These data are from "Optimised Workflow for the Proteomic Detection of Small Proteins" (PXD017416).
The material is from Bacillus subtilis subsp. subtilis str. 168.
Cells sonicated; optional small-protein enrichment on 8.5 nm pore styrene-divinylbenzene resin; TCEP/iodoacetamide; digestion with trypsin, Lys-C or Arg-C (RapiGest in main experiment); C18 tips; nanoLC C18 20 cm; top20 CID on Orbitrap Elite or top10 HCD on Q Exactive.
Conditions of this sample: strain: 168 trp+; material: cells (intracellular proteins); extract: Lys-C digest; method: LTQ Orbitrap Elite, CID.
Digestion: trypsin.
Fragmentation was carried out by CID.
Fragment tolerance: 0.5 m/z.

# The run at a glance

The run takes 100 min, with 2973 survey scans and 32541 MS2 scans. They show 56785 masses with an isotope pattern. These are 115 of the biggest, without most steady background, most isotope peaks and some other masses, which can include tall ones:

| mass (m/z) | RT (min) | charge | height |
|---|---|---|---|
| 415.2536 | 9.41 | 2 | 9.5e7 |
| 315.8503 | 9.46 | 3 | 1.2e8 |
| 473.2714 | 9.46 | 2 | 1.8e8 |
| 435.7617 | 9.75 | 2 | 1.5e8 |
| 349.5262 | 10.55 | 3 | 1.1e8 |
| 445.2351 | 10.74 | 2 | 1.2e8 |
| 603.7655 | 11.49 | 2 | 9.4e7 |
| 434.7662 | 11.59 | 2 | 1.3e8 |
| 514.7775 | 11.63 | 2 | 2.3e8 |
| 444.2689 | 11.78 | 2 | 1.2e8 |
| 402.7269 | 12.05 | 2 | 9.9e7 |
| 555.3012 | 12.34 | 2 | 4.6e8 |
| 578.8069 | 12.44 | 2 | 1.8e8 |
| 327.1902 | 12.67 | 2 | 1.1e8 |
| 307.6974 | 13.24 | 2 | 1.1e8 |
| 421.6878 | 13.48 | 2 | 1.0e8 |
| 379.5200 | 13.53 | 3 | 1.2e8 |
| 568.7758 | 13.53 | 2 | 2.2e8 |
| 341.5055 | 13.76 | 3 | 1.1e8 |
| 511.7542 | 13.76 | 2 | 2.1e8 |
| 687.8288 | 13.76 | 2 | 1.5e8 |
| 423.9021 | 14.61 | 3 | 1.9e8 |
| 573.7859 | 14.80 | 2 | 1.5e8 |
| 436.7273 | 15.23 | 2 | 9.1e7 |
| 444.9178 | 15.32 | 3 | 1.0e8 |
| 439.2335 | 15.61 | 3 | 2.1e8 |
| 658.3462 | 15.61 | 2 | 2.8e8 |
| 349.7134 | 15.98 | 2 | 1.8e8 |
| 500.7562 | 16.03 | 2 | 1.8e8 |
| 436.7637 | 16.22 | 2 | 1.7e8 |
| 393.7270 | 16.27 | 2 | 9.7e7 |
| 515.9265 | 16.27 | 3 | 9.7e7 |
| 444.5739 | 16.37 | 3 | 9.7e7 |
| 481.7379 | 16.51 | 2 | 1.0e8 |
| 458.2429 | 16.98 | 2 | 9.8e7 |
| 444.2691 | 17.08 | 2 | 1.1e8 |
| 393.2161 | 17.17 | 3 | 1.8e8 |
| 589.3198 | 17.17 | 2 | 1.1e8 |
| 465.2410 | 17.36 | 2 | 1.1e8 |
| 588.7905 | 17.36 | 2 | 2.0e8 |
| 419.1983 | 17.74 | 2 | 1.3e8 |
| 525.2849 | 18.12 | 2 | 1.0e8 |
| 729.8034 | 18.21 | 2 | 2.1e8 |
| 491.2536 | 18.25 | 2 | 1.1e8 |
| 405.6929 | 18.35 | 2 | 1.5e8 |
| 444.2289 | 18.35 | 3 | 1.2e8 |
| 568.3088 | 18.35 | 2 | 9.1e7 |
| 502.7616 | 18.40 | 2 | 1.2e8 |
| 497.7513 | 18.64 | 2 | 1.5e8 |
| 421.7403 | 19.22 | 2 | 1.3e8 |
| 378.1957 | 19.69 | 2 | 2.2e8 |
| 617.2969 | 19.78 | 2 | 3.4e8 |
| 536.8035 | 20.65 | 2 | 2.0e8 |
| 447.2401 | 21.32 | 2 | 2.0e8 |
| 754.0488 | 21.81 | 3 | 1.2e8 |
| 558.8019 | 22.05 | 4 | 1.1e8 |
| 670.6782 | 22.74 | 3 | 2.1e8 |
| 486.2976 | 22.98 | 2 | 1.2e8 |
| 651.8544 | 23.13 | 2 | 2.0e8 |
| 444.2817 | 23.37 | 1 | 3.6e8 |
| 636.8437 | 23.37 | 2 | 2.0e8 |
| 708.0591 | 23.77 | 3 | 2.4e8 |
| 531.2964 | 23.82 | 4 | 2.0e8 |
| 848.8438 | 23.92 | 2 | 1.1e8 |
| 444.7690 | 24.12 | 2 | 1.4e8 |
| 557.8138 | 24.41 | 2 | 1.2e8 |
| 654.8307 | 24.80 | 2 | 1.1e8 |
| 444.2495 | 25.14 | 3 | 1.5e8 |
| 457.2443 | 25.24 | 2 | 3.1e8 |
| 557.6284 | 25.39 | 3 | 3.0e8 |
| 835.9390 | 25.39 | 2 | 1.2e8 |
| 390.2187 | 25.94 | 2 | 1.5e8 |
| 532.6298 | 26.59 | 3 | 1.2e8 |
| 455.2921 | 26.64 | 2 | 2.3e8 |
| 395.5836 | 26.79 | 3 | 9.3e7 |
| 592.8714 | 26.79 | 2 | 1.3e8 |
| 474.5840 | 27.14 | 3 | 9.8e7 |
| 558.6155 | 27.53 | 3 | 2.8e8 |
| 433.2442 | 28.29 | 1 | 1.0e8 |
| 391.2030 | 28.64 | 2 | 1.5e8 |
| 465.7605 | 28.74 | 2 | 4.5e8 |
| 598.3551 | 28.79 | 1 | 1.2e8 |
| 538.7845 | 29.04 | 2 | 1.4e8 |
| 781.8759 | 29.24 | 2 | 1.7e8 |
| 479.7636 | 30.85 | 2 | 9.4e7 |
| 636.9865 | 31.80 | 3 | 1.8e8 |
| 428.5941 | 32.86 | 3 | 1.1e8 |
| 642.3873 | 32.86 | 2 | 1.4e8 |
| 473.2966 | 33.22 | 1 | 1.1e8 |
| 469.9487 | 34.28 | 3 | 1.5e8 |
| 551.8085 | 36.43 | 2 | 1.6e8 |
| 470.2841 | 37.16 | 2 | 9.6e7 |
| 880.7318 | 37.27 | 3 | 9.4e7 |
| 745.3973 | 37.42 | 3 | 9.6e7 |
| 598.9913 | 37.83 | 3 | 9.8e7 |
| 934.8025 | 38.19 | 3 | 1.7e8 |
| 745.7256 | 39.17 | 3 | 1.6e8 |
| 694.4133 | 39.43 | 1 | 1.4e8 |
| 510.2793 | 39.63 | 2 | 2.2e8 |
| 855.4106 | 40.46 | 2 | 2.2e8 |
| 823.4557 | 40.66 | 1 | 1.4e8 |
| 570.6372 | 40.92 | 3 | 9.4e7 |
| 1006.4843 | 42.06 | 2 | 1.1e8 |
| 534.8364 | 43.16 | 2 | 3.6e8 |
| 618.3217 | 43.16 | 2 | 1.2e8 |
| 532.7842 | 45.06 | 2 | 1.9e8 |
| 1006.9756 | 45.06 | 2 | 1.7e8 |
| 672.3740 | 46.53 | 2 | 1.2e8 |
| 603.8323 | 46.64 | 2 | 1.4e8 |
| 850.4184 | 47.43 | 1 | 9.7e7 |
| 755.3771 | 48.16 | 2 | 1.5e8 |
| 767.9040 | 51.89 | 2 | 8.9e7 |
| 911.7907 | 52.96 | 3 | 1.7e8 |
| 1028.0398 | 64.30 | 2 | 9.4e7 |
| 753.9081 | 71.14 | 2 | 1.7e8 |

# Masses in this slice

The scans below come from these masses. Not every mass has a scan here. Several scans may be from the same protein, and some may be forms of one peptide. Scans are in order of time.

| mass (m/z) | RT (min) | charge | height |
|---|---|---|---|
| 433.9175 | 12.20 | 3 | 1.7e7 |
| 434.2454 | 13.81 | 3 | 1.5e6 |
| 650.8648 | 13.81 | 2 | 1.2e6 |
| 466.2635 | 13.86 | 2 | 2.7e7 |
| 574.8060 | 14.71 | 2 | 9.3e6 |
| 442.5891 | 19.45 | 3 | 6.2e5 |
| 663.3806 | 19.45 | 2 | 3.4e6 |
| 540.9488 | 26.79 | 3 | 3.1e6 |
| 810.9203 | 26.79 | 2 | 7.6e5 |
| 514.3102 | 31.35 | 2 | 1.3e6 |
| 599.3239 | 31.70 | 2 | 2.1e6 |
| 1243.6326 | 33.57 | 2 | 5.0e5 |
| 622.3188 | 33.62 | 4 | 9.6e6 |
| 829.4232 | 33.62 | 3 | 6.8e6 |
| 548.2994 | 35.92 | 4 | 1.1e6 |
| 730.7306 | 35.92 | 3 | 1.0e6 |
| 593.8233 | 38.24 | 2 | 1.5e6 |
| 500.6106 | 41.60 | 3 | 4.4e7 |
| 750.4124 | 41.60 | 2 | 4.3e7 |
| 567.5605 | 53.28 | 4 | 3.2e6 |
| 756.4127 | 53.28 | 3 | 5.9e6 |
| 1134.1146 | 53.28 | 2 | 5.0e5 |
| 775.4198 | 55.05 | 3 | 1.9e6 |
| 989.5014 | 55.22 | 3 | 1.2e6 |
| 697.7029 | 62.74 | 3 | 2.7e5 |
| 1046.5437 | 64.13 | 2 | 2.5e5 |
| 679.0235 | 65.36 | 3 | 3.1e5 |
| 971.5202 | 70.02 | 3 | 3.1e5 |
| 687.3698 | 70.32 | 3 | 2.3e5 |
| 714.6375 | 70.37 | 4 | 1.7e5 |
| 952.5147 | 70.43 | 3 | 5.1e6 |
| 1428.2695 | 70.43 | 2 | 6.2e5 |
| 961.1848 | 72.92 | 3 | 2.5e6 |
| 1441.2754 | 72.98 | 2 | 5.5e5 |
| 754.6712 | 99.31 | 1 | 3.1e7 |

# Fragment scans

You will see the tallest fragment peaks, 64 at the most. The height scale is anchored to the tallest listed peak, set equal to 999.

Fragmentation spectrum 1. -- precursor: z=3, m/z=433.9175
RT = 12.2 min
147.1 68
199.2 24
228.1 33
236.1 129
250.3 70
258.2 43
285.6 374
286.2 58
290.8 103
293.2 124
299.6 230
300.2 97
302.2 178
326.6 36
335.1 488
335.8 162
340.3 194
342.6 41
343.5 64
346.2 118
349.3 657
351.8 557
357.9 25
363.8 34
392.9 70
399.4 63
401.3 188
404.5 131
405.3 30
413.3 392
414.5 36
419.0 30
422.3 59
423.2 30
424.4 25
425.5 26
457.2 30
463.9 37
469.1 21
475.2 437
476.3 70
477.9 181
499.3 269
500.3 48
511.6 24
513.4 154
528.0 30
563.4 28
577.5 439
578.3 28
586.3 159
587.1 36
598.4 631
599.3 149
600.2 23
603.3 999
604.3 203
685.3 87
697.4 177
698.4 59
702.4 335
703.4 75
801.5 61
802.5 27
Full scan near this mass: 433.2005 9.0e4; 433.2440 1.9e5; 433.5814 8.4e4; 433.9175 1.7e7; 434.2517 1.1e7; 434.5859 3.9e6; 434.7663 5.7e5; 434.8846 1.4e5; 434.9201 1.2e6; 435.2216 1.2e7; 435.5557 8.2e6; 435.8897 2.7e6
Peak annotations: 147.1 -> y1 | 290.8 -> b6-H2O(2+) | 299.6 -> b6(2+) | 302.2 -> y5(2+) | 340.3 -> b7-H2O(2+) | 346.2 -> y3 | 349.3 -> b7(2+) | 351.8 -> y6(2+) | 401.3 -> y7(2+) | 404.5 -> b8-H2O(2+) | 413.3 -> b8(2+) | 475.2 -> y4 | 476.3 -> y4 iso1 | 477.9 -> b9(2+) | 499.3 -> b5 | 500.3 -> b5 iso1 | 513.4 -> b10(2+) | 577.5 -> b11(2+) | 586.3 -> y5-NH3 | 587.1 -> y5-NH3 iso1 | 598.4 -> b6 | 599.3 -> b6 iso1 | 603.3 -> y5 | 604.3 -> y5 iso1 | 685.3 -> y6-NH3 | 697.4 -> b7 | 698.4 -> b7 iso1 | 702.4 -> y6 | 703.4 -> y6 iso1 | 801.5 -> y7 | 802.5 -> y7 iso1
Interpretation: TGRAIVVQEAQK 0.99
Protein: Pyruvate dehydrogenase E1 component subunit beta (pdhB, P21882)

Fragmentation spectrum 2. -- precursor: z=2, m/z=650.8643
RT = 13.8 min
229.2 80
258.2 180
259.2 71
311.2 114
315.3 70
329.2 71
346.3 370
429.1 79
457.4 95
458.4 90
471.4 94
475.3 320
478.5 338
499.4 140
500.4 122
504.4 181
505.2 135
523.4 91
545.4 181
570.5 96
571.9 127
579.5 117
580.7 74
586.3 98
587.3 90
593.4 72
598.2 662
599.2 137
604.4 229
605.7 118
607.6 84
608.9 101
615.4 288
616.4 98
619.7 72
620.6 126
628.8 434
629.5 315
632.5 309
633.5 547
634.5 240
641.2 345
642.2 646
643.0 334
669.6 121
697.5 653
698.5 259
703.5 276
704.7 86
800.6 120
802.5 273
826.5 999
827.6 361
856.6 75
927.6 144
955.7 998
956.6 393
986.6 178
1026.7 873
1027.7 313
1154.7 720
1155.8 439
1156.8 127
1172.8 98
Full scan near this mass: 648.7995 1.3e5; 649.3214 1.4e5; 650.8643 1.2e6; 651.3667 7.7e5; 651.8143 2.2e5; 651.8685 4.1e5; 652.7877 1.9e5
Against scan 1, the neutral mass is about 0.98 Da heavier. The peaks in common include that scan's b5, b7, y3 and y4.
Peak annotations: 258.2 -> y2-NH3 | 315.3 -> b3 | 329.2 -> y3-NH3 | 346.3 -> y3 | 457.4 -> y4-H2O | 471.4 -> a5 | 475.3 -> y4 | 478.5 -> b9(2+) | 499.4 -> b5 | 570.5 -> a6 | 571.9 -> y10(2+) | 586.3 -> y5-H2O | 604.4 -> y5 | 642.2 -> prec-H2O(2+) | 697.5 -> b7 | 698.5 -> b7 iso1 | 703.5 -> y6 | 802.5 -> y7 | 826.5 -> b8 | 827.6 -> b8 iso1 | 927.6 -> a9 | 955.7 -> b9 | 956.6 -> b9 iso1 | 986.6 -> y9 | 1026.7 -> b10 | 1027.7 -> b10 iso1 | 1154.7 -> b11 | 1155.8 -> b11 iso1
Interpretation: TGRAIVVQ(+0.98)EAQK 0.99
Protein: Pyruvate dehydrogenase E1 component subunit beta (pdhB, P21882)

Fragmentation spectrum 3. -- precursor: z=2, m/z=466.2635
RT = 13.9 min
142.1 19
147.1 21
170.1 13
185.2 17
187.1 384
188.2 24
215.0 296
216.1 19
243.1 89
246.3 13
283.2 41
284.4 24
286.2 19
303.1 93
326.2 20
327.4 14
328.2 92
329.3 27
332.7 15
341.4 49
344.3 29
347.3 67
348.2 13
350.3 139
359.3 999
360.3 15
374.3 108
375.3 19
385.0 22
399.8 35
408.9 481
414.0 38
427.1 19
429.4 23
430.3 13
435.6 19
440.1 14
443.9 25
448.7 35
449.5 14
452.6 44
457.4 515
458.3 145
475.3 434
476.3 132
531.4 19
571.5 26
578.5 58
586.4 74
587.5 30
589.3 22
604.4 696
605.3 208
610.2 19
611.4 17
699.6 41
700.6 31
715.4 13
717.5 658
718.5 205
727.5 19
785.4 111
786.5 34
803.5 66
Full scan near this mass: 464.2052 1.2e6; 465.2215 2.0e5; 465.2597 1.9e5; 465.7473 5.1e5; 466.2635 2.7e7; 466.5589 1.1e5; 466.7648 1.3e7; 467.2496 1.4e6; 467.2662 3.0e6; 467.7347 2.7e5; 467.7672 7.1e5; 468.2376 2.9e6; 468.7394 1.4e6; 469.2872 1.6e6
Peak annotations: 147.1 -> y1 | 187.1 -> a2 | 215.0 -> b2 | 303.1 -> y2 or y5(2+) | 328.2 -> b3 | 350.3 -> y6-H2O(2+) | 359.3 -> y6(2+) | 374.3 -> y3 | 375.3 -> y3 iso1 | 408.9 -> y7(2+) | 457.4 -> prec-H2O(2+) | 475.3 -> y4 | 476.3 -> y4 iso1 | 586.4 -> y5-H2O | 587.5 -> y5-H2O iso1 | 604.4 -> y5 | 605.3 -> y5 iso1 | 717.5 -> y6 | 718.5 -> y6 iso1 | 785.4 -> b7 | 786.5 -> b7 iso1
Interpretation: DVLETARK 0.99
Protein: Pyruvate dehydrogenase E1 component subunit beta (pdhB, P21882)

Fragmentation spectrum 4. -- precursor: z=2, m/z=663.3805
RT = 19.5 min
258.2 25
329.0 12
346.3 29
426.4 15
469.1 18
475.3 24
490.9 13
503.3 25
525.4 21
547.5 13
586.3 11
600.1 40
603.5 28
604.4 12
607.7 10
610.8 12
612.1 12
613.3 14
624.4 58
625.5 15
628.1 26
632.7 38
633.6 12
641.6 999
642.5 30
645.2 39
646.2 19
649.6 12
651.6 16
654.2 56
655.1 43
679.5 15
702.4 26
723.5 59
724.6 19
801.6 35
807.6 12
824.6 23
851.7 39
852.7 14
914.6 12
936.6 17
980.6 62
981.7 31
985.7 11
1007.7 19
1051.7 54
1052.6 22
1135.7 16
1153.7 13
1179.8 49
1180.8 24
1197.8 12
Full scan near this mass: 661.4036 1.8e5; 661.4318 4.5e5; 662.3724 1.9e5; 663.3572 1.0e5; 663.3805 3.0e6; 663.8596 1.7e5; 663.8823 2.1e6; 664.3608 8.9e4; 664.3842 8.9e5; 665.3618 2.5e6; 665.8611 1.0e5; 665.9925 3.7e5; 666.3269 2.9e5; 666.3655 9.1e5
Compared with scan 1, this peptide measures about 26.02 Da heavier. The peaks in common include scan 1's y3, y4, y5, y6 and y7. Shifted by that mass: that scan's b5 to 525.4, b6 to 624.4, b7 to 723.5.
Peak annotations: 258.2 -> y2-NH3 | 346.3 -> y3 | 475.3 -> y4 | 525.4 -> b5 | 600.1 -> y11(2+) | 603.5 -> y5 | 604.4 -> y5 iso1 | 624.4 -> b6 | 625.5 -> b6 iso1 | 702.4 -> y6 | 723.5 -> b7 | 724.6 -> b7 iso1 | 801.6 -> y7 | 851.7 -> b8 | 852.7 -> b8 iso1 | 980.6 -> b9 | 981.7 -> b9 iso1 | 1051.7 -> b10 | 1052.6 -> b10 iso1 | 1179.8 -> b11
Interpretation: (+26.02)-TGRAIVVQEAQK 0.85
Protein: Pyruvate dehydrogenase E1 component subunit beta (pdhB, P21882)

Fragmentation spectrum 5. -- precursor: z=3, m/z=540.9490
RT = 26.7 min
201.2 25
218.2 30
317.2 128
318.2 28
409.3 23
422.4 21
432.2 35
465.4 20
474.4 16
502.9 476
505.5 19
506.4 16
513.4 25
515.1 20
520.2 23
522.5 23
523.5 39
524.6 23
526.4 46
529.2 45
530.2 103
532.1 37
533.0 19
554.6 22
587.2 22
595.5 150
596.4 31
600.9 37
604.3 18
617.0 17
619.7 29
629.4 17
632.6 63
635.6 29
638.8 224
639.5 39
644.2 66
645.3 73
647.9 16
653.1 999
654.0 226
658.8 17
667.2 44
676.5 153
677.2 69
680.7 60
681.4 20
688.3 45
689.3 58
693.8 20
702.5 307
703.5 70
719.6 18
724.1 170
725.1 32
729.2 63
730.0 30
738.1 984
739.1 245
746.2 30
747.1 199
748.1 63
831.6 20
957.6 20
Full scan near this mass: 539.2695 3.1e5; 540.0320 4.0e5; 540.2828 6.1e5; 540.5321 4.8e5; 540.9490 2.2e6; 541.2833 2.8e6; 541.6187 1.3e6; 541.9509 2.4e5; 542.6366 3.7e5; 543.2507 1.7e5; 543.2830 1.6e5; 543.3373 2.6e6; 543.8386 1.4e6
Peak annotations: 218.2 -> y2 | 317.2 -> y3 | 432.2 -> y4 | 502.9 -> y13(3+) | 530.2 -> y5-NH3 | 595.5 -> b10(2+) | 653.1 -> b11(2+) | 702.5 -> b12(2+) | 738.1 -> b13(2+)
Interpretation: DLERGFISRDDVAK 0.90
Protein: Uncharacterized sugar epimerase YhfK (yhfK, O07609)

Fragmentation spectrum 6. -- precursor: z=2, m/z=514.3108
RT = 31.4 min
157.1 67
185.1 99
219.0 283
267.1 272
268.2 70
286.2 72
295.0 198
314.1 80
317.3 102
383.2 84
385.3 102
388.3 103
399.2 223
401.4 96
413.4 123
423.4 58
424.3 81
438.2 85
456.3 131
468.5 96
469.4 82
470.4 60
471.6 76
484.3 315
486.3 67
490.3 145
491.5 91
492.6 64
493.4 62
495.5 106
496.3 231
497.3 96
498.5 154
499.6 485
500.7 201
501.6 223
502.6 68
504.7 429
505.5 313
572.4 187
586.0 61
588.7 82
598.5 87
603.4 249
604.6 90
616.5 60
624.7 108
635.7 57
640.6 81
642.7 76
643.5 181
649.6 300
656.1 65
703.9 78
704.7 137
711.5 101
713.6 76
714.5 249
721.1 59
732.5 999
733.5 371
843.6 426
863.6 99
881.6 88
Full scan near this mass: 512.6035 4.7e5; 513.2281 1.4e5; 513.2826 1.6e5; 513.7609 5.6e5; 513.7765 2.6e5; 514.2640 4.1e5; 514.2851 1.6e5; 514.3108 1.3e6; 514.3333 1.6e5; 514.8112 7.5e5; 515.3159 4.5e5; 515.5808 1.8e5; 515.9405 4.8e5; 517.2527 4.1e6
Peak annotations: 157.1 -> a2 | 185.1 -> b2 | 286.2 -> a3 | 317.3 -> y3 | 385.3 -> b4 | 388.3 -> y4 | 456.3 -> b5 | 572.4 -> y6 | 640.6 -> b7 | 643.5 -> y7 | 711.5 -> b8 | 714.5 -> y8 | 843.6 -> y9 | 863.6 -> b10-H2O | 881.6 -> b10
Interpretation: AIEAAAIAGIK 0.99
Protein: Uncharacterized sugar epimerase YhfK (yhfK, O07609)

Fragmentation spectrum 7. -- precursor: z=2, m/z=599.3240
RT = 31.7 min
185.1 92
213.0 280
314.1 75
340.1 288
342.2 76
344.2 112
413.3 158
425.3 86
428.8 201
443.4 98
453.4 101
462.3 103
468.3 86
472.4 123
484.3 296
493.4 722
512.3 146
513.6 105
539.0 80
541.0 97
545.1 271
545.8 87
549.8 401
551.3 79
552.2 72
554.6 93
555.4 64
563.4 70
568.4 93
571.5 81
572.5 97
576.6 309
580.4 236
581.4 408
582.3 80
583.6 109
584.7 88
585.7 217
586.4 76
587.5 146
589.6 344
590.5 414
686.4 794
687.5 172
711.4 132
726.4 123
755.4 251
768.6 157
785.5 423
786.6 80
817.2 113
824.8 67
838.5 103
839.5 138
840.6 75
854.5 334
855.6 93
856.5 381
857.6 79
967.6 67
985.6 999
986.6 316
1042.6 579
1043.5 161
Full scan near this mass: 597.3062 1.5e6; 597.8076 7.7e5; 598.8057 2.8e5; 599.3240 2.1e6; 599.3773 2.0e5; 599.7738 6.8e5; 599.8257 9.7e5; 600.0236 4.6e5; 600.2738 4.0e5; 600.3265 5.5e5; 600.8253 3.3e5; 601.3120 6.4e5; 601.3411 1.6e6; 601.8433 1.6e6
Peak annotations: 185.1 -> a2 | 213.0 -> y2 | 314.1 -> a3 | 342.2 -> b3 | 344.2 -> y3 | 413.3 -> b4 | 428.8 -> y8(2+) | 443.4 -> y4 | 493.4 -> y9(2+) or b9(2+) | 512.3 -> b5 | 549.8 -> y10(2+) | 590.5 -> prec-H2O(2+) | 686.4 -> y6 | 687.5 -> y6 iso1 | 755.4 -> b7 | 785.5 -> y7 | 786.6 -> y7 iso1 | 838.5 -> y8-H2O | 854.5 -> b8 | 855.6 -> b8 iso1 | 856.5 -> y8 | 857.6 -> y8 iso1 | 985.6 -> y9 or b9 | 1042.6 -> b10 | 1043.5 -> b10 iso1
Interpretation: VLEAVSRVMGH 0.99
Protein: Protein CcdB (ccdB, P45709)

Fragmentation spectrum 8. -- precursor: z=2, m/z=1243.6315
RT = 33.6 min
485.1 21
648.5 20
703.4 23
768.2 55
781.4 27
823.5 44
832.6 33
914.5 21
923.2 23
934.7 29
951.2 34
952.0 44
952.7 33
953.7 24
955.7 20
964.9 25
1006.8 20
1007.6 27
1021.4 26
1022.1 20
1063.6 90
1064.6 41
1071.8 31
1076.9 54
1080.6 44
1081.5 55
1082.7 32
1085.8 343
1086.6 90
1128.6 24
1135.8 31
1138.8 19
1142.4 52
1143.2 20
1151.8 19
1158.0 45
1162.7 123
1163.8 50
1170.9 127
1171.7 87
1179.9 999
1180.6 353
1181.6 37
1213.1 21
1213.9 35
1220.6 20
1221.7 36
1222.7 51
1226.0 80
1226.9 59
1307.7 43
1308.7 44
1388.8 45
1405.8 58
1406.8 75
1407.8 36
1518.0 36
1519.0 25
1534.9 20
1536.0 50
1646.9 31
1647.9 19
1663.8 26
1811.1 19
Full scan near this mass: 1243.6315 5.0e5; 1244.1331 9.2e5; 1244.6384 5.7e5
Peak annotations: 952.7 -> y8 | 953.7 -> y8 iso1 | 1063.6 -> b8-NH3 or y9-H2O | 1080.6 -> b8 | 1081.5 -> y9 | 1082.7 -> y9 iso1 | 1085.8 -> b17(2+) | 1151.8 -> a9 | 1162.7 -> b9-NH3 | 1163.8 -> b9-NH3 iso1 | 1170.9 -> b19(2+) | 1179.9 -> b9 | 1307.7 -> y11 | 1308.7 -> y11 iso1 | 1405.8 -> b11 | 1406.8 -> y12 | 1407.8 -> y12 iso1 | 1534.9 -> b12 | 1536.0 -> y13
Interpretation: LYRSFRQEVPEEEYTIELGK 0.99
Protein: Pyruvate dehydrogenase E1 component subunit beta (pdhB, P21882)

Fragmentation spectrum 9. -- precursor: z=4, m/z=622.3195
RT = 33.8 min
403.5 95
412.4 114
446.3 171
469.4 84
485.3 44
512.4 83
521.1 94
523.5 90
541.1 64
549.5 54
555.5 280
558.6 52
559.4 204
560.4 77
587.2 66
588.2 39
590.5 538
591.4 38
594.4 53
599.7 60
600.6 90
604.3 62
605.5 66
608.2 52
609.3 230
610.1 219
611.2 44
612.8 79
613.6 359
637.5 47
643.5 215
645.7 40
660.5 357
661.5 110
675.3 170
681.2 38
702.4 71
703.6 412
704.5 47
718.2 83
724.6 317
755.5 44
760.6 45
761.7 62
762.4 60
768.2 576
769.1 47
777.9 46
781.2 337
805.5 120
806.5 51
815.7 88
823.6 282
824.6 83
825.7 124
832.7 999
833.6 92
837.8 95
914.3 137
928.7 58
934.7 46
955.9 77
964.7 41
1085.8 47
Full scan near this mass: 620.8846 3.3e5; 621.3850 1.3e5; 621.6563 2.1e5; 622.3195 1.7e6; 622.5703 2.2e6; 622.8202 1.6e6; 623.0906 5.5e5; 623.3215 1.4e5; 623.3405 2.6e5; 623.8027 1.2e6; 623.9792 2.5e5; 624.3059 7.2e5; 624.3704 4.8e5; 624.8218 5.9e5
Peak annotations: 412.4 -> b6(2+) or y7(2+) | 446.3 -> y4 | 469.4 -> b11(3+) | 512.4 -> b12(3+) | 555.5 -> b13(3+) | 559.4 -> y5 | 560.4 -> y5 iso1 | 590.5 -> b9(2+) | 643.5 -> b15(3+) or y6-NH3 | 660.5 -> y6 | 661.5 -> y6 iso1 | 703.6 -> b11(2+) | 768.2 -> b12(2+) | 781.2 -> b19(3+) | 805.5 -> b6-H2O or y7-H2O | 832.7 -> b13(2+) or y14(2+) | 914.3 -> b14(2+) | 964.7 -> b15(2+) | 1085.8 -> b17(2+)
Interpretation: LYRSFRQEVPEEEYTIELGK 0.99
Protein: Pyruvate dehydrogenase E1 component subunit beta (pdhB, P21882)

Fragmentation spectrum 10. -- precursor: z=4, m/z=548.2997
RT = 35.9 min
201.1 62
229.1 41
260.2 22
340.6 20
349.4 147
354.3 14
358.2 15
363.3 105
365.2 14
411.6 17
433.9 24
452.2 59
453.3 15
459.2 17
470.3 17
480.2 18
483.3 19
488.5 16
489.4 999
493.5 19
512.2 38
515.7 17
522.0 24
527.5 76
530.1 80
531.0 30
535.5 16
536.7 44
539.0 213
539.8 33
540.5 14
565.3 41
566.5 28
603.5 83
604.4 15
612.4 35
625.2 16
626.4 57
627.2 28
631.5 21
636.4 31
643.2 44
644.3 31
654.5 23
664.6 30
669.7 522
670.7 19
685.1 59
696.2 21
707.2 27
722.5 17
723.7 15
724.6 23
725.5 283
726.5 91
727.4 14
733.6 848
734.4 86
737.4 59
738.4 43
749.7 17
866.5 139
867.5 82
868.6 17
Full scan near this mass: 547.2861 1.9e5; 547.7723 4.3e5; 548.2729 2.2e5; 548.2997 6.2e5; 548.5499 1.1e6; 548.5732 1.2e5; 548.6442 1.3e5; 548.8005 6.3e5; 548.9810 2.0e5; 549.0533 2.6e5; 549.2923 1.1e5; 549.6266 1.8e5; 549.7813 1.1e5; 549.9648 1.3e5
Peak annotations: 260.2 -> y2 | 363.3 -> b7(2+) | 452.2 -> b4-H2O | 453.3 -> b4-H2O iso1 | 489.4 -> y12(3+) | 530.1 -> y9(2+) | 603.5 -> y10(2+) | 626.4 -> b6 | 627.2 -> b6 iso1 | 669.7 -> y17(3+) | 685.1 -> y11(2+) | 725.5 -> b7 | 726.5 -> b7 iso1 | 733.6 -> y12(2+)
Interpretation: ALERVGVPYFVSEKPEELK 0.99
Protein: Imidazole glycerol phosphate synthase subunit HisH (hisH, O34565)

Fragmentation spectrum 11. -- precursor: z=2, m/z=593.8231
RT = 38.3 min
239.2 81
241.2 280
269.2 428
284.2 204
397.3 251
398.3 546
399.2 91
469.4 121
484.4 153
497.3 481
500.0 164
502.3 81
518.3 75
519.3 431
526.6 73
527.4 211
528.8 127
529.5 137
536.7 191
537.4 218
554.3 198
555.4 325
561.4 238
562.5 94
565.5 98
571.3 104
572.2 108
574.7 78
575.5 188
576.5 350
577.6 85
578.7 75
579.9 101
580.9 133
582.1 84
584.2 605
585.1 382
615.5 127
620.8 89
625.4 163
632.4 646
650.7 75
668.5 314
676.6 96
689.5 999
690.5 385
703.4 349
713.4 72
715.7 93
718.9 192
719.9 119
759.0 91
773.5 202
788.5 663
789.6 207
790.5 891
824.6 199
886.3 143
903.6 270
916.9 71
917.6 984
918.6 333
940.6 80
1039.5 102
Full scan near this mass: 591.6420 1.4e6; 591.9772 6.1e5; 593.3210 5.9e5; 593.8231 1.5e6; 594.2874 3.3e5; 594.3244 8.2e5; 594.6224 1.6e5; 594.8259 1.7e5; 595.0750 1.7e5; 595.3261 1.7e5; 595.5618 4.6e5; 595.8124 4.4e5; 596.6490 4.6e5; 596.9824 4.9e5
Peak annotations: 284.2 -> b3 | 397.3 -> b4 | 484.4 -> b5 | 502.3 -> y4-NH3 | 518.3 -> b10-H2O(2+) | 519.3 -> y4 | 527.4 -> a6 or b10(2+) | 537.4 -> b6-H2O | 555.4 -> b6 | 565.5 -> y10(2+) | 632.4 -> y5 | 668.5 -> b7 | 703.4 -> y6 | 790.5 -> y7 | 824.6 -> b8 | 903.6 -> y8
Interpretation: GLLISAIRDND 0.99
Protein: Pyruvate dehydrogenase E1 component subunit beta (pdhB, P21882)

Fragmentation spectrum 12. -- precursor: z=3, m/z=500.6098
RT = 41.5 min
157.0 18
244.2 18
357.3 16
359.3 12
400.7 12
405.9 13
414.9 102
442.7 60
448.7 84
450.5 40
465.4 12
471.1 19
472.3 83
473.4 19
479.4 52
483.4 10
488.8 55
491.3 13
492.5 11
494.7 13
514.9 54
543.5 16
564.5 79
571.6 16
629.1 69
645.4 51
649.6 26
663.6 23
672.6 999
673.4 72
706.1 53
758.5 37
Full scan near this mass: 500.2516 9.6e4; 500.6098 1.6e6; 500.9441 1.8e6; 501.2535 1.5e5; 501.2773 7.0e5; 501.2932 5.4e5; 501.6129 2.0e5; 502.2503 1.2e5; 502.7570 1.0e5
Peak annotations: 414.9 -> b7(2+) or y7(2+) | 479.4 -> y8(2+) | 672.6 -> y6 | 673.4 -> y6 iso1
Interpretation: LEDANERIAELVK 0.90
Protein: Sensor histidine kinase DesK (desK, O34757)

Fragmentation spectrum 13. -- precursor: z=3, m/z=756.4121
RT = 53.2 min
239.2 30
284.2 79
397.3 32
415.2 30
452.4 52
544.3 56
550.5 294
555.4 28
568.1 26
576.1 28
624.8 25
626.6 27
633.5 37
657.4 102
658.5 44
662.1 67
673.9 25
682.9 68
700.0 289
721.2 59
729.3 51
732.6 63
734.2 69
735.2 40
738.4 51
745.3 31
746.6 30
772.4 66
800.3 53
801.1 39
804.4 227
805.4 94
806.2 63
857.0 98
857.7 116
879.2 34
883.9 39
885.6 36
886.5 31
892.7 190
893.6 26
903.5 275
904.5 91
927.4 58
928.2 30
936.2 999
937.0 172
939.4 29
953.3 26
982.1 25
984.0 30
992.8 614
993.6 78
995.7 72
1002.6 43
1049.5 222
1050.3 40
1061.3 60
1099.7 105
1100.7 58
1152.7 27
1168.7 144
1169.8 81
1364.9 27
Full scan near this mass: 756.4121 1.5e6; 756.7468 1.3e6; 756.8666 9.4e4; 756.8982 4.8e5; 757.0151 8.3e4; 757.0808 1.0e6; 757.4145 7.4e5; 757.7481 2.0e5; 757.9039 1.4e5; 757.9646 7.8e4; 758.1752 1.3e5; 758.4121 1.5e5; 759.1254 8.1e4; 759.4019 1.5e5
Relative to scan 11, the neutral mass is about 1080.58 Da heavier. Recurring here: that scan's b3, b4 and b6.
Peak annotations: 284.2 -> b3 | 397.3 -> b4 | 415.2 -> y3 | 544.3 -> y4 | 550.5 -> y9(2+) | 555.4 -> b6 | 633.5 -> b12(2+) | 657.4 -> y5 | 658.5 -> y5 iso1 | 682.9 -> b13(2+) | 700.0 -> y18(3+) | 732.6 -> b14(2+) | 800.3 -> y13(2+) | 804.4 -> y6 | 805.4 -> y6 iso1 | 806.2 -> b15(2+) | 857.0 -> y14(2+) | 885.6 -> y7-H2O | 892.7 -> y15(2+) | 903.5 -> y7 | 904.5 -> y7 iso1 | 936.2 -> y16(2+) | 992.8 -> y17(2+) | 995.7 -> b18(2+) | 1002.6 -> y8 | 1049.5 -> y18(2+) | 1061.3 -> b19(2+) | 1099.7 -> y9 | 1100.7 -> y9 iso1 | 1168.7 -> b11 | 1169.8 -> b11 iso1 | 1364.9 -> b13
Interpretation: GLLISAIRDNDPVVFLEHMK 0.99
Protein: Pyruvate dehydrogenase E1 component subunit beta (pdhB, P21882)

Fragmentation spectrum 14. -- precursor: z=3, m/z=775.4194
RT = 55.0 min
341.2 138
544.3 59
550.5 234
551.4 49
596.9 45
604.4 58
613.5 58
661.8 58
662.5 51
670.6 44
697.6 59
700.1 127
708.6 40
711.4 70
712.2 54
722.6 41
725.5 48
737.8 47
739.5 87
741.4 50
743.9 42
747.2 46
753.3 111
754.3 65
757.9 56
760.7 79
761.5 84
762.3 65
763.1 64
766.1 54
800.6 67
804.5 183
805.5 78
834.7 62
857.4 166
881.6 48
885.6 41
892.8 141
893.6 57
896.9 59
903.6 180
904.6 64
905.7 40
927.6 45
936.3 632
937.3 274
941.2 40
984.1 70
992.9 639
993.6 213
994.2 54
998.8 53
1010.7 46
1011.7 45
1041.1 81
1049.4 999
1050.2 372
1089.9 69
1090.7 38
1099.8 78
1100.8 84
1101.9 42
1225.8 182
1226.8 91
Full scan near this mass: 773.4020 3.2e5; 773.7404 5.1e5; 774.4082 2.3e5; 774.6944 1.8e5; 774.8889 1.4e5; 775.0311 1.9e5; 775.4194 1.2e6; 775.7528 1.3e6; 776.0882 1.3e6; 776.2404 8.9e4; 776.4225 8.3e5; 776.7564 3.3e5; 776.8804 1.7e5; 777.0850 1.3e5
Compared with scan 13, the neutral mass is about 57.02 Da heavier. Shared peaks include that scan's y9(2+), y13(2+), y14(2+), y15(2+), y16(2+), y17(2+), y18(2+) and y18(3+). Moved by the same mass, divided by the ion's charge: scan 13's b3 to 341.2, b11 to 1225.8, b15(2+) to 834.7, b19(2+) to 1089.9.
Peak annotations: 341.2 -> b3 | 544.3 -> y4 | 550.5 -> y9(2+) | 613.5 -> b11(2+) | 700.1 -> y18(3+) | 722.6 -> y12(2+) | 725.5 -> b7 | 800.6 -> y13(2+) | 804.5 -> y6 | 805.5 -> y6 iso1 | 834.7 -> b15(2+) | 857.4 -> y14(2+) | 881.6 -> b8 | 885.6 -> y7-H2O | 892.8 -> y15(2+) | 903.6 -> y7 | 904.6 -> y7 iso1 | 936.3 -> y16(2+) | 992.9 -> y17(2+) | 1049.4 -> y18(2+) | 1089.9 -> b19(2+) | 1099.8 -> y9 | 1225.8 -> b11 | 1226.8 -> b11 iso1
Interpretation: (+57.02)-GLLISAIRDNDPVVFLEHMK 0.65
Protein: Pyruvate dehydrogenase E1 component subunit beta (pdhB, P21882), if the peptide is right

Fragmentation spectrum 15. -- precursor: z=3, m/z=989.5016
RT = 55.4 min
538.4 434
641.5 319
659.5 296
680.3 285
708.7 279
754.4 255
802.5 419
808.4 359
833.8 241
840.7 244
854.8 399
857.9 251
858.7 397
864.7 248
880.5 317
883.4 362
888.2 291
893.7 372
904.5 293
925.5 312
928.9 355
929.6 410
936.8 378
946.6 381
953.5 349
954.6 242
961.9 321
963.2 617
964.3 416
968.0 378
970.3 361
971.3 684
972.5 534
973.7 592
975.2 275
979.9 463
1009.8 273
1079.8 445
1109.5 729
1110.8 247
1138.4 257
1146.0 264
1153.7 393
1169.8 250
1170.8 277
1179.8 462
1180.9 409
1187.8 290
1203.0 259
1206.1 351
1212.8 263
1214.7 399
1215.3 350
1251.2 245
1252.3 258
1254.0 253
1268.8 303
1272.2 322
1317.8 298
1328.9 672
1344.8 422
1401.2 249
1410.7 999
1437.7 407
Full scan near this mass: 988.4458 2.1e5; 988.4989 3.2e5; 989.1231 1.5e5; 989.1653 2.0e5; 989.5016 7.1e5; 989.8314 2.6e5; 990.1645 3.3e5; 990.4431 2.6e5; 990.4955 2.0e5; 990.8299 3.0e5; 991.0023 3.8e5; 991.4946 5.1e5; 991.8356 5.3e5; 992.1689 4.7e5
Peak annotations: 538.4 -> y4 | 680.3 -> y6 | 857.9 -> b15(2+) | 893.7 -> b16(2+) | 928.9 -> b17(2+) | 1079.8 -> b20(2+) | 1109.5 -> y10 | 1214.7 -> b23(2+) | 1272.2 -> b24(2+) | 1328.9 -> b25(2+) | 1344.8 -> b11 | 1401.2 -> b26-H2O(2+) | 1437.7 -> y14
Interpretation: IREILEEANYIIAGEAADGEQAADLYK via the M+1 peak 0.99
Protein: Protein CcdB (ccdB, P45709)

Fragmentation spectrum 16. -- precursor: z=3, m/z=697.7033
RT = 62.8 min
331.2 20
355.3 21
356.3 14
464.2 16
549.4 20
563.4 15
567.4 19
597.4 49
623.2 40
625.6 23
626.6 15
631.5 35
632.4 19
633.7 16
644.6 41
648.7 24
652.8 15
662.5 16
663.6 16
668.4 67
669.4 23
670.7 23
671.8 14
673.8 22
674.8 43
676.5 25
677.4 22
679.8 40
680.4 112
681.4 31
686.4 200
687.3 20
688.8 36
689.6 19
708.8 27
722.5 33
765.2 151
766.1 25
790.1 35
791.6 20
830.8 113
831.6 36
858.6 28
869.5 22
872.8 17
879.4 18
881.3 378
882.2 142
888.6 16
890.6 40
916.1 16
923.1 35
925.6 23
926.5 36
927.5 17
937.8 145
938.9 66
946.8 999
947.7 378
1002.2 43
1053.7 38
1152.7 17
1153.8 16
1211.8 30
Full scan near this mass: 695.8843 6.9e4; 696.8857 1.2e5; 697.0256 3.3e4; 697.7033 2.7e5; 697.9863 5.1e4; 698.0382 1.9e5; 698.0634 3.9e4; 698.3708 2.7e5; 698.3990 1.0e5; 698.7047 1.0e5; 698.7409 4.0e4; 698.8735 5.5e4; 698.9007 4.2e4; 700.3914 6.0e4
Peak annotations: 644.6 -> y11(2+) | 676.5 -> b6 | 765.2 -> y13(2+) | 830.8 -> y14(2+) | 869.5 -> y7-H2O | 881.3 -> y15(2+) | 937.8 -> y16-H2O(2+) or y16-NH3(2+) | 946.8 -> y16(2+)
Interpretation: AQMTMIQAITDALRTE(+57.02)LK 0.25 or AQMTMIQAITD(+57.02)ALRTELK 0.10
The fragments leave the site open.
Protein: Pyruvate dehydrogenase E1 component subunit beta (pdhB, P21882), if the peptide is right

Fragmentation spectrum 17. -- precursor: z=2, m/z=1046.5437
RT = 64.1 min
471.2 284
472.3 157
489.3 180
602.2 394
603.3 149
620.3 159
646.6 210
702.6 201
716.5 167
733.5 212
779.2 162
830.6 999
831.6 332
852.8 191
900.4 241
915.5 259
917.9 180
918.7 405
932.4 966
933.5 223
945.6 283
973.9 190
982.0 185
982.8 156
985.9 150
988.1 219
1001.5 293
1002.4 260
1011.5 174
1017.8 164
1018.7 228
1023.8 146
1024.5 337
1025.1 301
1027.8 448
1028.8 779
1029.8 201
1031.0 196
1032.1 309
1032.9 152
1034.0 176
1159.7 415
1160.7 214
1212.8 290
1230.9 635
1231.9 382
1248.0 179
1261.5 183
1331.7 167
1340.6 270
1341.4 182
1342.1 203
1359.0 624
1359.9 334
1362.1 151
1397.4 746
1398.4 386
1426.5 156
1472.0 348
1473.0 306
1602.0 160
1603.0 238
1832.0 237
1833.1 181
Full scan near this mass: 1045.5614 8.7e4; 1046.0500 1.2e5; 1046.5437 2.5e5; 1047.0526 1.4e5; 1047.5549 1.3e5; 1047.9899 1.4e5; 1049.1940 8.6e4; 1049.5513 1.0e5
Peak annotations: 646.6 -> y5 | 716.5 -> b6-H2O | 830.6 -> y7 | 831.6 -> y7 iso1 | 852.8 -> y15(2+) or b15(2+) | 915.5 -> b8-H2O | 945.6 -> y8 | 1159.7 -> y10 | 1160.7 -> y10 iso1 | 1212.8 -> y11-H2O | 1230.9 -> y11 | 1231.9 -> y11 iso1 | 1359.0 -> y12 | 1359.9 -> y12 iso1 | 1472.0 -> y13 | 1473.0 -> y13 iso1 | 1603.0 -> y14 or b14
Interpretation: (+42.01)-AQM(+15.99)TMIQAITDALRTELK 0.80 or (+42.01)-AQMTM(+15.99)IQAITDALRTELK 0.15
The fragments leave the site open.
Protein: Pyruvate dehydrogenase E1 component subunit beta (pdhB, P21882)

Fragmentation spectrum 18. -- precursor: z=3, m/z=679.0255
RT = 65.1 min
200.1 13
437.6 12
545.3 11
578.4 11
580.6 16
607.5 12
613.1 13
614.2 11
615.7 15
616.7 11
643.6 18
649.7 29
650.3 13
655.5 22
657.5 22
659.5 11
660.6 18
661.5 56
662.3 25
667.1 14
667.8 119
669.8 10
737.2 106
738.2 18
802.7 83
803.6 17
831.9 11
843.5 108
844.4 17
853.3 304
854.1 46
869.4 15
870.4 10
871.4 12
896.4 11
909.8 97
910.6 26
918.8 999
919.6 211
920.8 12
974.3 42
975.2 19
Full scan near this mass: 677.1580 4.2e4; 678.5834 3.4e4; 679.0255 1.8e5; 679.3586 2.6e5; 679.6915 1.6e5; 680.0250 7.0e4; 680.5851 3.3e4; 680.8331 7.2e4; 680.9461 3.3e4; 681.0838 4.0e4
Peak annotations: 655.5 -> y17(3+) | 737.2 -> y13(2+) | 802.7 -> y14(2+) | 853.3 -> y15(2+) | 909.8 -> y16-H2O(2+) or y16-NH3(2+) | 918.8 -> y16(2+)
Interpretation: AQMTMIQ(+0.98)AITDALRTELK 0.60
Protein: Pyruvate dehydrogenase E1 component subunit beta (pdhB, P21882), if the peptide is right

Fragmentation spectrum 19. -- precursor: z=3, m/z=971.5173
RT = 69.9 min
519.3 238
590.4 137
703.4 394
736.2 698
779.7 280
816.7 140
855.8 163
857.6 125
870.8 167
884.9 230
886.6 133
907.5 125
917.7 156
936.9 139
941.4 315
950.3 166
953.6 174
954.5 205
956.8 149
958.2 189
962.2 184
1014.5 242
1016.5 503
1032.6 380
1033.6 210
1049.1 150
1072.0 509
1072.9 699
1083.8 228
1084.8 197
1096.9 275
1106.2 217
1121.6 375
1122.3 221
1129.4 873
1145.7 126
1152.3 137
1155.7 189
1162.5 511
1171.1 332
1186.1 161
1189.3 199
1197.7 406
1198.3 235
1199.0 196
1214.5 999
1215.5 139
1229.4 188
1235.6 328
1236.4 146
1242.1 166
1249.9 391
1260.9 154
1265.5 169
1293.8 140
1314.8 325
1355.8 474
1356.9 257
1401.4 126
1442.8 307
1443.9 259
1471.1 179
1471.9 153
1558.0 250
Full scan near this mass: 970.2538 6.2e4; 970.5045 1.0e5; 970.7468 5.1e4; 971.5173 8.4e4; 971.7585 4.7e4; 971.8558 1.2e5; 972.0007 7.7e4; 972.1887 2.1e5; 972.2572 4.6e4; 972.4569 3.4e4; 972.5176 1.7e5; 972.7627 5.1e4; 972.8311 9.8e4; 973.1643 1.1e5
Peak annotations: 519.3 -> y4 | 590.4 -> y5 | 703.4 -> y6 | 736.2 -> y13(2+) | 779.7 -> y14(2+) | 886.6 -> b9 | 917.7 -> y8 | 941.4 -> b18(2+) | 1014.5 -> y18(2+) or y9-H2O | 1032.6 -> y9 | 1033.6 -> y9 iso1 | 1049.1 -> b20(2+) | 1072.0 -> y19(2+) | 1145.7 -> y10 | 1155.7 -> b11 | 1162.5 -> b22(2+) | 1171.1 -> y21(2+) | 1197.7 -> b23(2+) | 1235.6 -> y22(2+) | 1355.8 -> b13 | 1356.9 -> b13 iso1 | 1442.8 -> b14 | 1443.9 -> b14 iso1
Interpretation: DGISAEVVDLRTVSPLDIDTIIASVE(+57.02)K 0.70
Protein: Pyruvate dehydrogenase E1 component subunit beta (pdhB, P21882), if the peptide is right

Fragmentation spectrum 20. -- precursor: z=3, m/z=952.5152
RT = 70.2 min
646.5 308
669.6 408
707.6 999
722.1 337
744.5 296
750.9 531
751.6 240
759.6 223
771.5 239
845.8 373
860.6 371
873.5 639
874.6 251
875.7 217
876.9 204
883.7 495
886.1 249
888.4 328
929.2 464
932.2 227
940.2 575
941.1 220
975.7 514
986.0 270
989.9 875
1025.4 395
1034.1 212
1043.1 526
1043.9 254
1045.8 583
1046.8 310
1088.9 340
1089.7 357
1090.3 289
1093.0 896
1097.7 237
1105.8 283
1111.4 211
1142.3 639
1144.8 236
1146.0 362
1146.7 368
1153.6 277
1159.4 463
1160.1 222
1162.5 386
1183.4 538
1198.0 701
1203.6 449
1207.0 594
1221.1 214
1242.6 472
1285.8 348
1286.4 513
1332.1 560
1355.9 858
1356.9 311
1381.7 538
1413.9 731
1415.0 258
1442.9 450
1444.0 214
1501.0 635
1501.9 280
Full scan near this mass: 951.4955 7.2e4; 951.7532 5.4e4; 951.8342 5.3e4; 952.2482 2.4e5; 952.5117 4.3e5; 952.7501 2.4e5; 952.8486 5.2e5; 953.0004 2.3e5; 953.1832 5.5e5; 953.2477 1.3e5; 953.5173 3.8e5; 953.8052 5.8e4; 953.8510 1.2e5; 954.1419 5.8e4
Peak annotations: 646.5 -> y6 | 707.6 -> y13(2+) | 722.1 -> b14(2+) | 750.9 -> y14(2+) | 759.6 -> y7 | 771.5 -> b8 | 860.6 -> y8 | 929.2 -> y17(2+) | 932.2 -> b18-H2O(2+) | 975.7 -> y9 | 986.0 -> y18(2+) | 1043.1 -> y19(2+) | 1093.0 -> y20(2+) | 1105.8 -> b21(2+) | 1142.3 -> y21(2+) | 1162.5 -> b22(2+) | 1198.0 -> b23(2+) | 1207.0 -> y22(2+) | 1242.6 -> y23(2+) | 1285.8 -> y24(2+) | 1355.9 -> b13 | 1356.9 -> b13 iso1 | 1413.9 -> y13 | 1415.0 -> y13 iso1 | 1442.9 -> b14 | 1444.0 -> b14 iso1 | 1501.0 -> y14 | 1501.9 -> y14 iso1
Interpretation: DGISAEVVDLRTVSPLDIDTIIASVEK 0.99
Protein: Pyruvate dehydrogenase E1 component subunit beta (pdhB, P21882)

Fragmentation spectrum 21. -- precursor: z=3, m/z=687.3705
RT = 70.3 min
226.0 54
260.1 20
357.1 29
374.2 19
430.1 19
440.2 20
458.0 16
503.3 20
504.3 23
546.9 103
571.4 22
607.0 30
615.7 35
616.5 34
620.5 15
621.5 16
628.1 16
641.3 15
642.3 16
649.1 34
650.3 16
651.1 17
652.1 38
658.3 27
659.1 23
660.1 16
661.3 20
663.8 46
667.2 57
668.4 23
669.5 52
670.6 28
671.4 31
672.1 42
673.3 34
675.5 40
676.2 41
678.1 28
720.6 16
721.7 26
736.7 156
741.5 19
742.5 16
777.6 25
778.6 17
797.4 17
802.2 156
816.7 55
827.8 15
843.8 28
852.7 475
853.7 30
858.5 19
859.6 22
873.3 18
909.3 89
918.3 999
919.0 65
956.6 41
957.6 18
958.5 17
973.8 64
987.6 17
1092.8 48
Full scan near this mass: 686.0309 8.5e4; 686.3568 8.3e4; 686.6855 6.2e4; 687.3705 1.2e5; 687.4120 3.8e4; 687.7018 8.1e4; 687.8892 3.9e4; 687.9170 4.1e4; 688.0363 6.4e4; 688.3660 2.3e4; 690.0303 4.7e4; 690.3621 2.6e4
Peak annotations: 226.0 -> b2 | 357.1 -> b3 | 440.2 -> b4-H2O | 736.7 -> y13(2+) | 802.2 -> y14(2+) | 852.7 -> y15(2+) | 909.3 -> y16-H2O(2+) or y16-NH3(2+) | 918.3 -> y16(2+)
Interpretation: (+26.02)-AQMTMIQAITDALRTELK 0.35
Protein: Pyruvate dehydrogenase E1 component subunit beta (pdhB, P21882), if the peptide is right

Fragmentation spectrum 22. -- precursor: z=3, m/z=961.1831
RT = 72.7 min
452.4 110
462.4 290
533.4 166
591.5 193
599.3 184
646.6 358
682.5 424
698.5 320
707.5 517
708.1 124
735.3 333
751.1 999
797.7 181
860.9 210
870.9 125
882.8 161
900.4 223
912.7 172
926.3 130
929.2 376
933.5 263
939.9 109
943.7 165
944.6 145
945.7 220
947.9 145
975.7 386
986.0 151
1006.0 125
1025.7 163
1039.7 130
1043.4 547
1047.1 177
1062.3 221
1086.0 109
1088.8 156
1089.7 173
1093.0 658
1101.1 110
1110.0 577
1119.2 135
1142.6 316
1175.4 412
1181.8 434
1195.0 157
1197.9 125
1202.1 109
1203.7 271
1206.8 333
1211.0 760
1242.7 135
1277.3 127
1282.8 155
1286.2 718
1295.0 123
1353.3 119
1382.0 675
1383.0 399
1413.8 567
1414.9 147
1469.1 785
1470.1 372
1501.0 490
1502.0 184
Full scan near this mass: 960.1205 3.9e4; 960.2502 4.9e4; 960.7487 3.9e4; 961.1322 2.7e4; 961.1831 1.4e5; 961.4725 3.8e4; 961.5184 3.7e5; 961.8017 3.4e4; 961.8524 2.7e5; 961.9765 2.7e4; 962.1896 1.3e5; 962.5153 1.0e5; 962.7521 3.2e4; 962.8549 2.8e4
Compared with scan 20, the neutral mass is about 26.00 Da heavier. The peaks in common include that scan's y14(2+), y17(2+), y18(2+), y19(2+), y20(2+), y21(2+), y22(2+) and y24(2+). Moved by the same mass, divided by the ion's charge: that scan's b13 to 1382.0, b14 to 1469.1, b14(2+) to 735.3, b22(2+) to 1175.4, b23(2+) to 1211.0.
Peak annotations: 452.4 -> b5-H2O | 462.4 -> y4 | 533.4 -> y5 | 591.5 -> b11(2+) | 599.3 -> b6 | 646.6 -> y6 | 682.5 -> b13-H2O(2+) | 698.5 -> b7 | 707.5 -> y13(2+) | 735.3 -> b14(2+) | 751.1 -> y14(2+) | 912.7 -> b9 | 929.2 -> y17(2+) | 975.7 -> y9 | 986.0 -> y18(2+) | 1025.7 -> b10 | 1043.4 -> y19(2+) | 1062.3 -> b20(2+) | 1088.8 -> y10 | 1093.0 -> y20(2+) | 1110.0 -> b21-H2O(2+) | 1142.6 -> y21(2+) | 1175.4 -> b22(2+) | 1181.8 -> b11 | 1197.9 -> y22-H2O(2+) | 1203.7 -> y11 | 1206.8 -> y22(2+) | 1211.0 -> b23(2+) | 1282.8 -> b12 | 1286.2 -> y24(2+) | 1295.0 -> b25-H2O(2+) | 1382.0 -> b13 | 1383.0 -> b13 iso1 | 1413.8 -> y13 | 1414.9 -> y13 iso1 | 1469.1 -> b14 | 1470.1 -> b14 iso1 | 1501.0 -> y14 | 1502.0 -> y14 iso1
Interpretation: (+26.02)-DGISAEVVDLRTVSPLDIDTIIASVEK 0.70
Protein: Pyruvate dehydrogenase E1 component subunit beta (pdhB, P21882), if the peptide is right

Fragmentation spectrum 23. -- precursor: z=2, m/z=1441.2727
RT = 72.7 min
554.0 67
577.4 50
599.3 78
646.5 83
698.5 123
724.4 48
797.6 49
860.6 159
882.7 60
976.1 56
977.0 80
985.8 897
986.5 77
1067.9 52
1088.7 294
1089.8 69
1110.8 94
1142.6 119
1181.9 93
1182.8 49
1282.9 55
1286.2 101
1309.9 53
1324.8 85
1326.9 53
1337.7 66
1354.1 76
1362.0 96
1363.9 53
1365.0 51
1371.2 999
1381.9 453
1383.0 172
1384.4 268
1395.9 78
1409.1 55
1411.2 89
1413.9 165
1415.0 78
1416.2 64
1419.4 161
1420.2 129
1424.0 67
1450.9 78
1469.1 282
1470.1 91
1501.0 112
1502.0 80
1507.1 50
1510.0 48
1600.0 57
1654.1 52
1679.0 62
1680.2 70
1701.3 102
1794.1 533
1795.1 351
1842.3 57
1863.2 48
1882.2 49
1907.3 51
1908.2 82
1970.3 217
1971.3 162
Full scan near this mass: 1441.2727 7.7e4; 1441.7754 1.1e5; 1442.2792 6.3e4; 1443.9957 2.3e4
Compared with scan 20, the neutral mass is about 26.01 Da heavier. Shared peaks include scan 20's y6, y8, y13, y14, y18(2+), y21(2+) and y24(2+). Moved by the same mass: scan 20's b8 to 797.6, b13 to 1381.9, b14 to 1469.1.
Peak annotations: 599.3 -> b6 | 646.5 -> y6 | 698.5 -> b7 | 797.6 -> b8 | 860.6 -> y8 | 985.8 -> y18(2+) | 1088.7 -> y10 | 1089.8 -> y10 iso1 | 1142.6 -> y21(2+) | 1181.9 -> b11 | 1182.8 -> b11 iso1 | 1282.9 -> b12 | 1286.2 -> y24(2+) | 1362.0 -> y26-H2O(2+) | 1363.9 -> b13-H2O | 1371.2 -> y26(2+) | 1381.9 -> b13 | 1383.0 -> b13 iso1 | 1395.9 -> y13-H2O | 1413.9 -> y13 | 1415.0 -> y13 iso1 | 1450.9 -> b14-H2O | 1469.1 -> b14 | 1470.1 -> b14 iso1 | 1501.0 -> y14 | 1502.0 -> y14 iso1 | 1600.0 -> y15 | 1679.0 -> b16 | 1680.2 -> b16 iso1 | 1701.3 -> y16 | 1794.1 -> b17 | 1795.1 -> b17 iso1 | 1907.3 -> b18 | 1970.3 -> y18 | 1971.3 -> y18 iso1
Interpretation: (+26.02)-DGISAEVVDLRTVSPLDIDTIIASVEK 0.80
Protein: Pyruvate dehydrogenase E1 component subunit beta (pdhB, P21882), if the peptide is right

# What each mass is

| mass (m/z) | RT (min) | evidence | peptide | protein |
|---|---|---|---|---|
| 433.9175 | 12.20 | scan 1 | TGRAIVVQEAQK | pdhB |
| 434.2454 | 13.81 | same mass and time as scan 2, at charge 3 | TGRAIVVQ(+0.98)EAQK | pdhB |
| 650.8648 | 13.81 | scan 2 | TGRAIVVQ(+0.98)EAQK | pdhB |
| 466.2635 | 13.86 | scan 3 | DVLETARK | pdhB |
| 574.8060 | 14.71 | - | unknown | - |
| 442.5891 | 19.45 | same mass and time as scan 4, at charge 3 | (+26.02)-TGRAIVVQEAQK | pdhB |
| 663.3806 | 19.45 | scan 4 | (+26.02)-TGRAIVVQEAQK | pdhB |
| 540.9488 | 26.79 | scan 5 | DLERGFISRDDVAK | yhfK |
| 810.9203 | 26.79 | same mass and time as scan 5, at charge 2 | DLERGFISRDDVAK | yhfK |
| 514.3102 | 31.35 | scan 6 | AIEAAAIAGIK | yhfK |
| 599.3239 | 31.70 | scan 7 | VLEAVSRVMGH | ccdB |
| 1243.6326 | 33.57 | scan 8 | LYRSFRQEVPEEEYTIELGK | pdhB |
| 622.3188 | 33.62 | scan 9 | LYRSFRQEVPEEEYTIELGK | pdhB |
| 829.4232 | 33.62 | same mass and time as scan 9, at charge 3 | LYRSFRQEVPEEEYTIELGK | pdhB |
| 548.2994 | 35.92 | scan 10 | ALERVGVPYFVSEKPEELK | hisH |
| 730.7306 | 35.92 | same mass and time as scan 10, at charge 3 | ALERVGVPYFVSEKPEELK | hisH |
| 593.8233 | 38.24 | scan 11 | GLLISAIRDND | pdhB |
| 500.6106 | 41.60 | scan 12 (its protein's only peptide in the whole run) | LEDANERIAELVK | desK (rests on one peptide) |
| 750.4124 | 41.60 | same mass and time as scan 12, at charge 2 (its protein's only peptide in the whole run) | LEDANERIAELVK | desK (rests on one peptide) |
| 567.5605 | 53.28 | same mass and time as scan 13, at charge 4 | GLLISAIRDNDPVVFLEHMK | pdhB |
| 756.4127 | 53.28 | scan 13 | GLLISAIRDNDPVVFLEHMK | pdhB |
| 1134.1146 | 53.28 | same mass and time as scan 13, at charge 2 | GLLISAIRDNDPVVFLEHMK | pdhB |
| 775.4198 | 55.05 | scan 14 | (+57.02)-GLLISAIRDNDPVVFLEHMK (uncertain) | pdhB, if the peptide is right |
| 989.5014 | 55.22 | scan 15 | IREILEEANYIIAGEAADGEQAADLYK via the M+1 peak | ccdB |
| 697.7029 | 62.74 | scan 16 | AQMTMIQAITDALRTE(+57.02)LK (only a guess) | pdhB, if the peptide is right |
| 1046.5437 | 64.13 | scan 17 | (+42.01)-AQM(+15.99)TMIQAITDALRTELK (site uncertain) | pdhB |
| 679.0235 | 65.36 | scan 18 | AQMTMIQ(+0.98)AITDALRTELK (uncertain) | pdhB, if the peptide is right |
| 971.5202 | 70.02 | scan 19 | DGISAEVVDLRTVSPLDIDTIIASVE(+57.02)K (uncertain) | pdhB, if the peptide is right |
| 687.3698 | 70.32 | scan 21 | (+26.02)-AQMTMIQAITDALRTELK (only a guess) | pdhB, if the peptide is right |
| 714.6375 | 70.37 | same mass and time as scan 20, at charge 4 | DGISAEVVDLRTVSPLDIDTIIASVEK | pdhB |
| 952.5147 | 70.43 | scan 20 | DGISAEVVDLRTVSPLDIDTIIASVEK | pdhB |
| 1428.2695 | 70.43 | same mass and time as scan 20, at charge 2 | DGISAEVVDLRTVSPLDIDTIIASVEK | pdhB |
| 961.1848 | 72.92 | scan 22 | (+26.02)-DGISAEVVDLRTVSPLDIDTIIASVEK (uncertain) | pdhB, if the peptide is right |
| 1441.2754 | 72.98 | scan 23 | (+26.02)-DGISAEVVDLRTVSPLDIDTIIASVEK (uncertain) | pdhB, if the peptide is right |
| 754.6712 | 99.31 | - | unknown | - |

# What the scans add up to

- Scans 1, 2, 3, 4, 8, 9, 11, 13, 17 and 20: 7 peptides of Pyruvate dehydrogenase E1 component subunit beta (pdhB, P21882). These scans cover residues 2-19, 156-195, 227-265 and 314-321 of its 325 residues. Scans 14, 16, 18, 19, 21, 22 and 23 may belong here too.
- Scans 5 and 6: 2 peptides of Uncharacterized sugar epimerase YhfK (yhfK, O07609). These scans cover residues 96-106 and 169-182 of its 214 residues.
- Scans 7 and 15: 2 peptides of Protein CcdB (ccdB, P45709). These scans cover residues 17-43 and 110-120 of its 120 residues.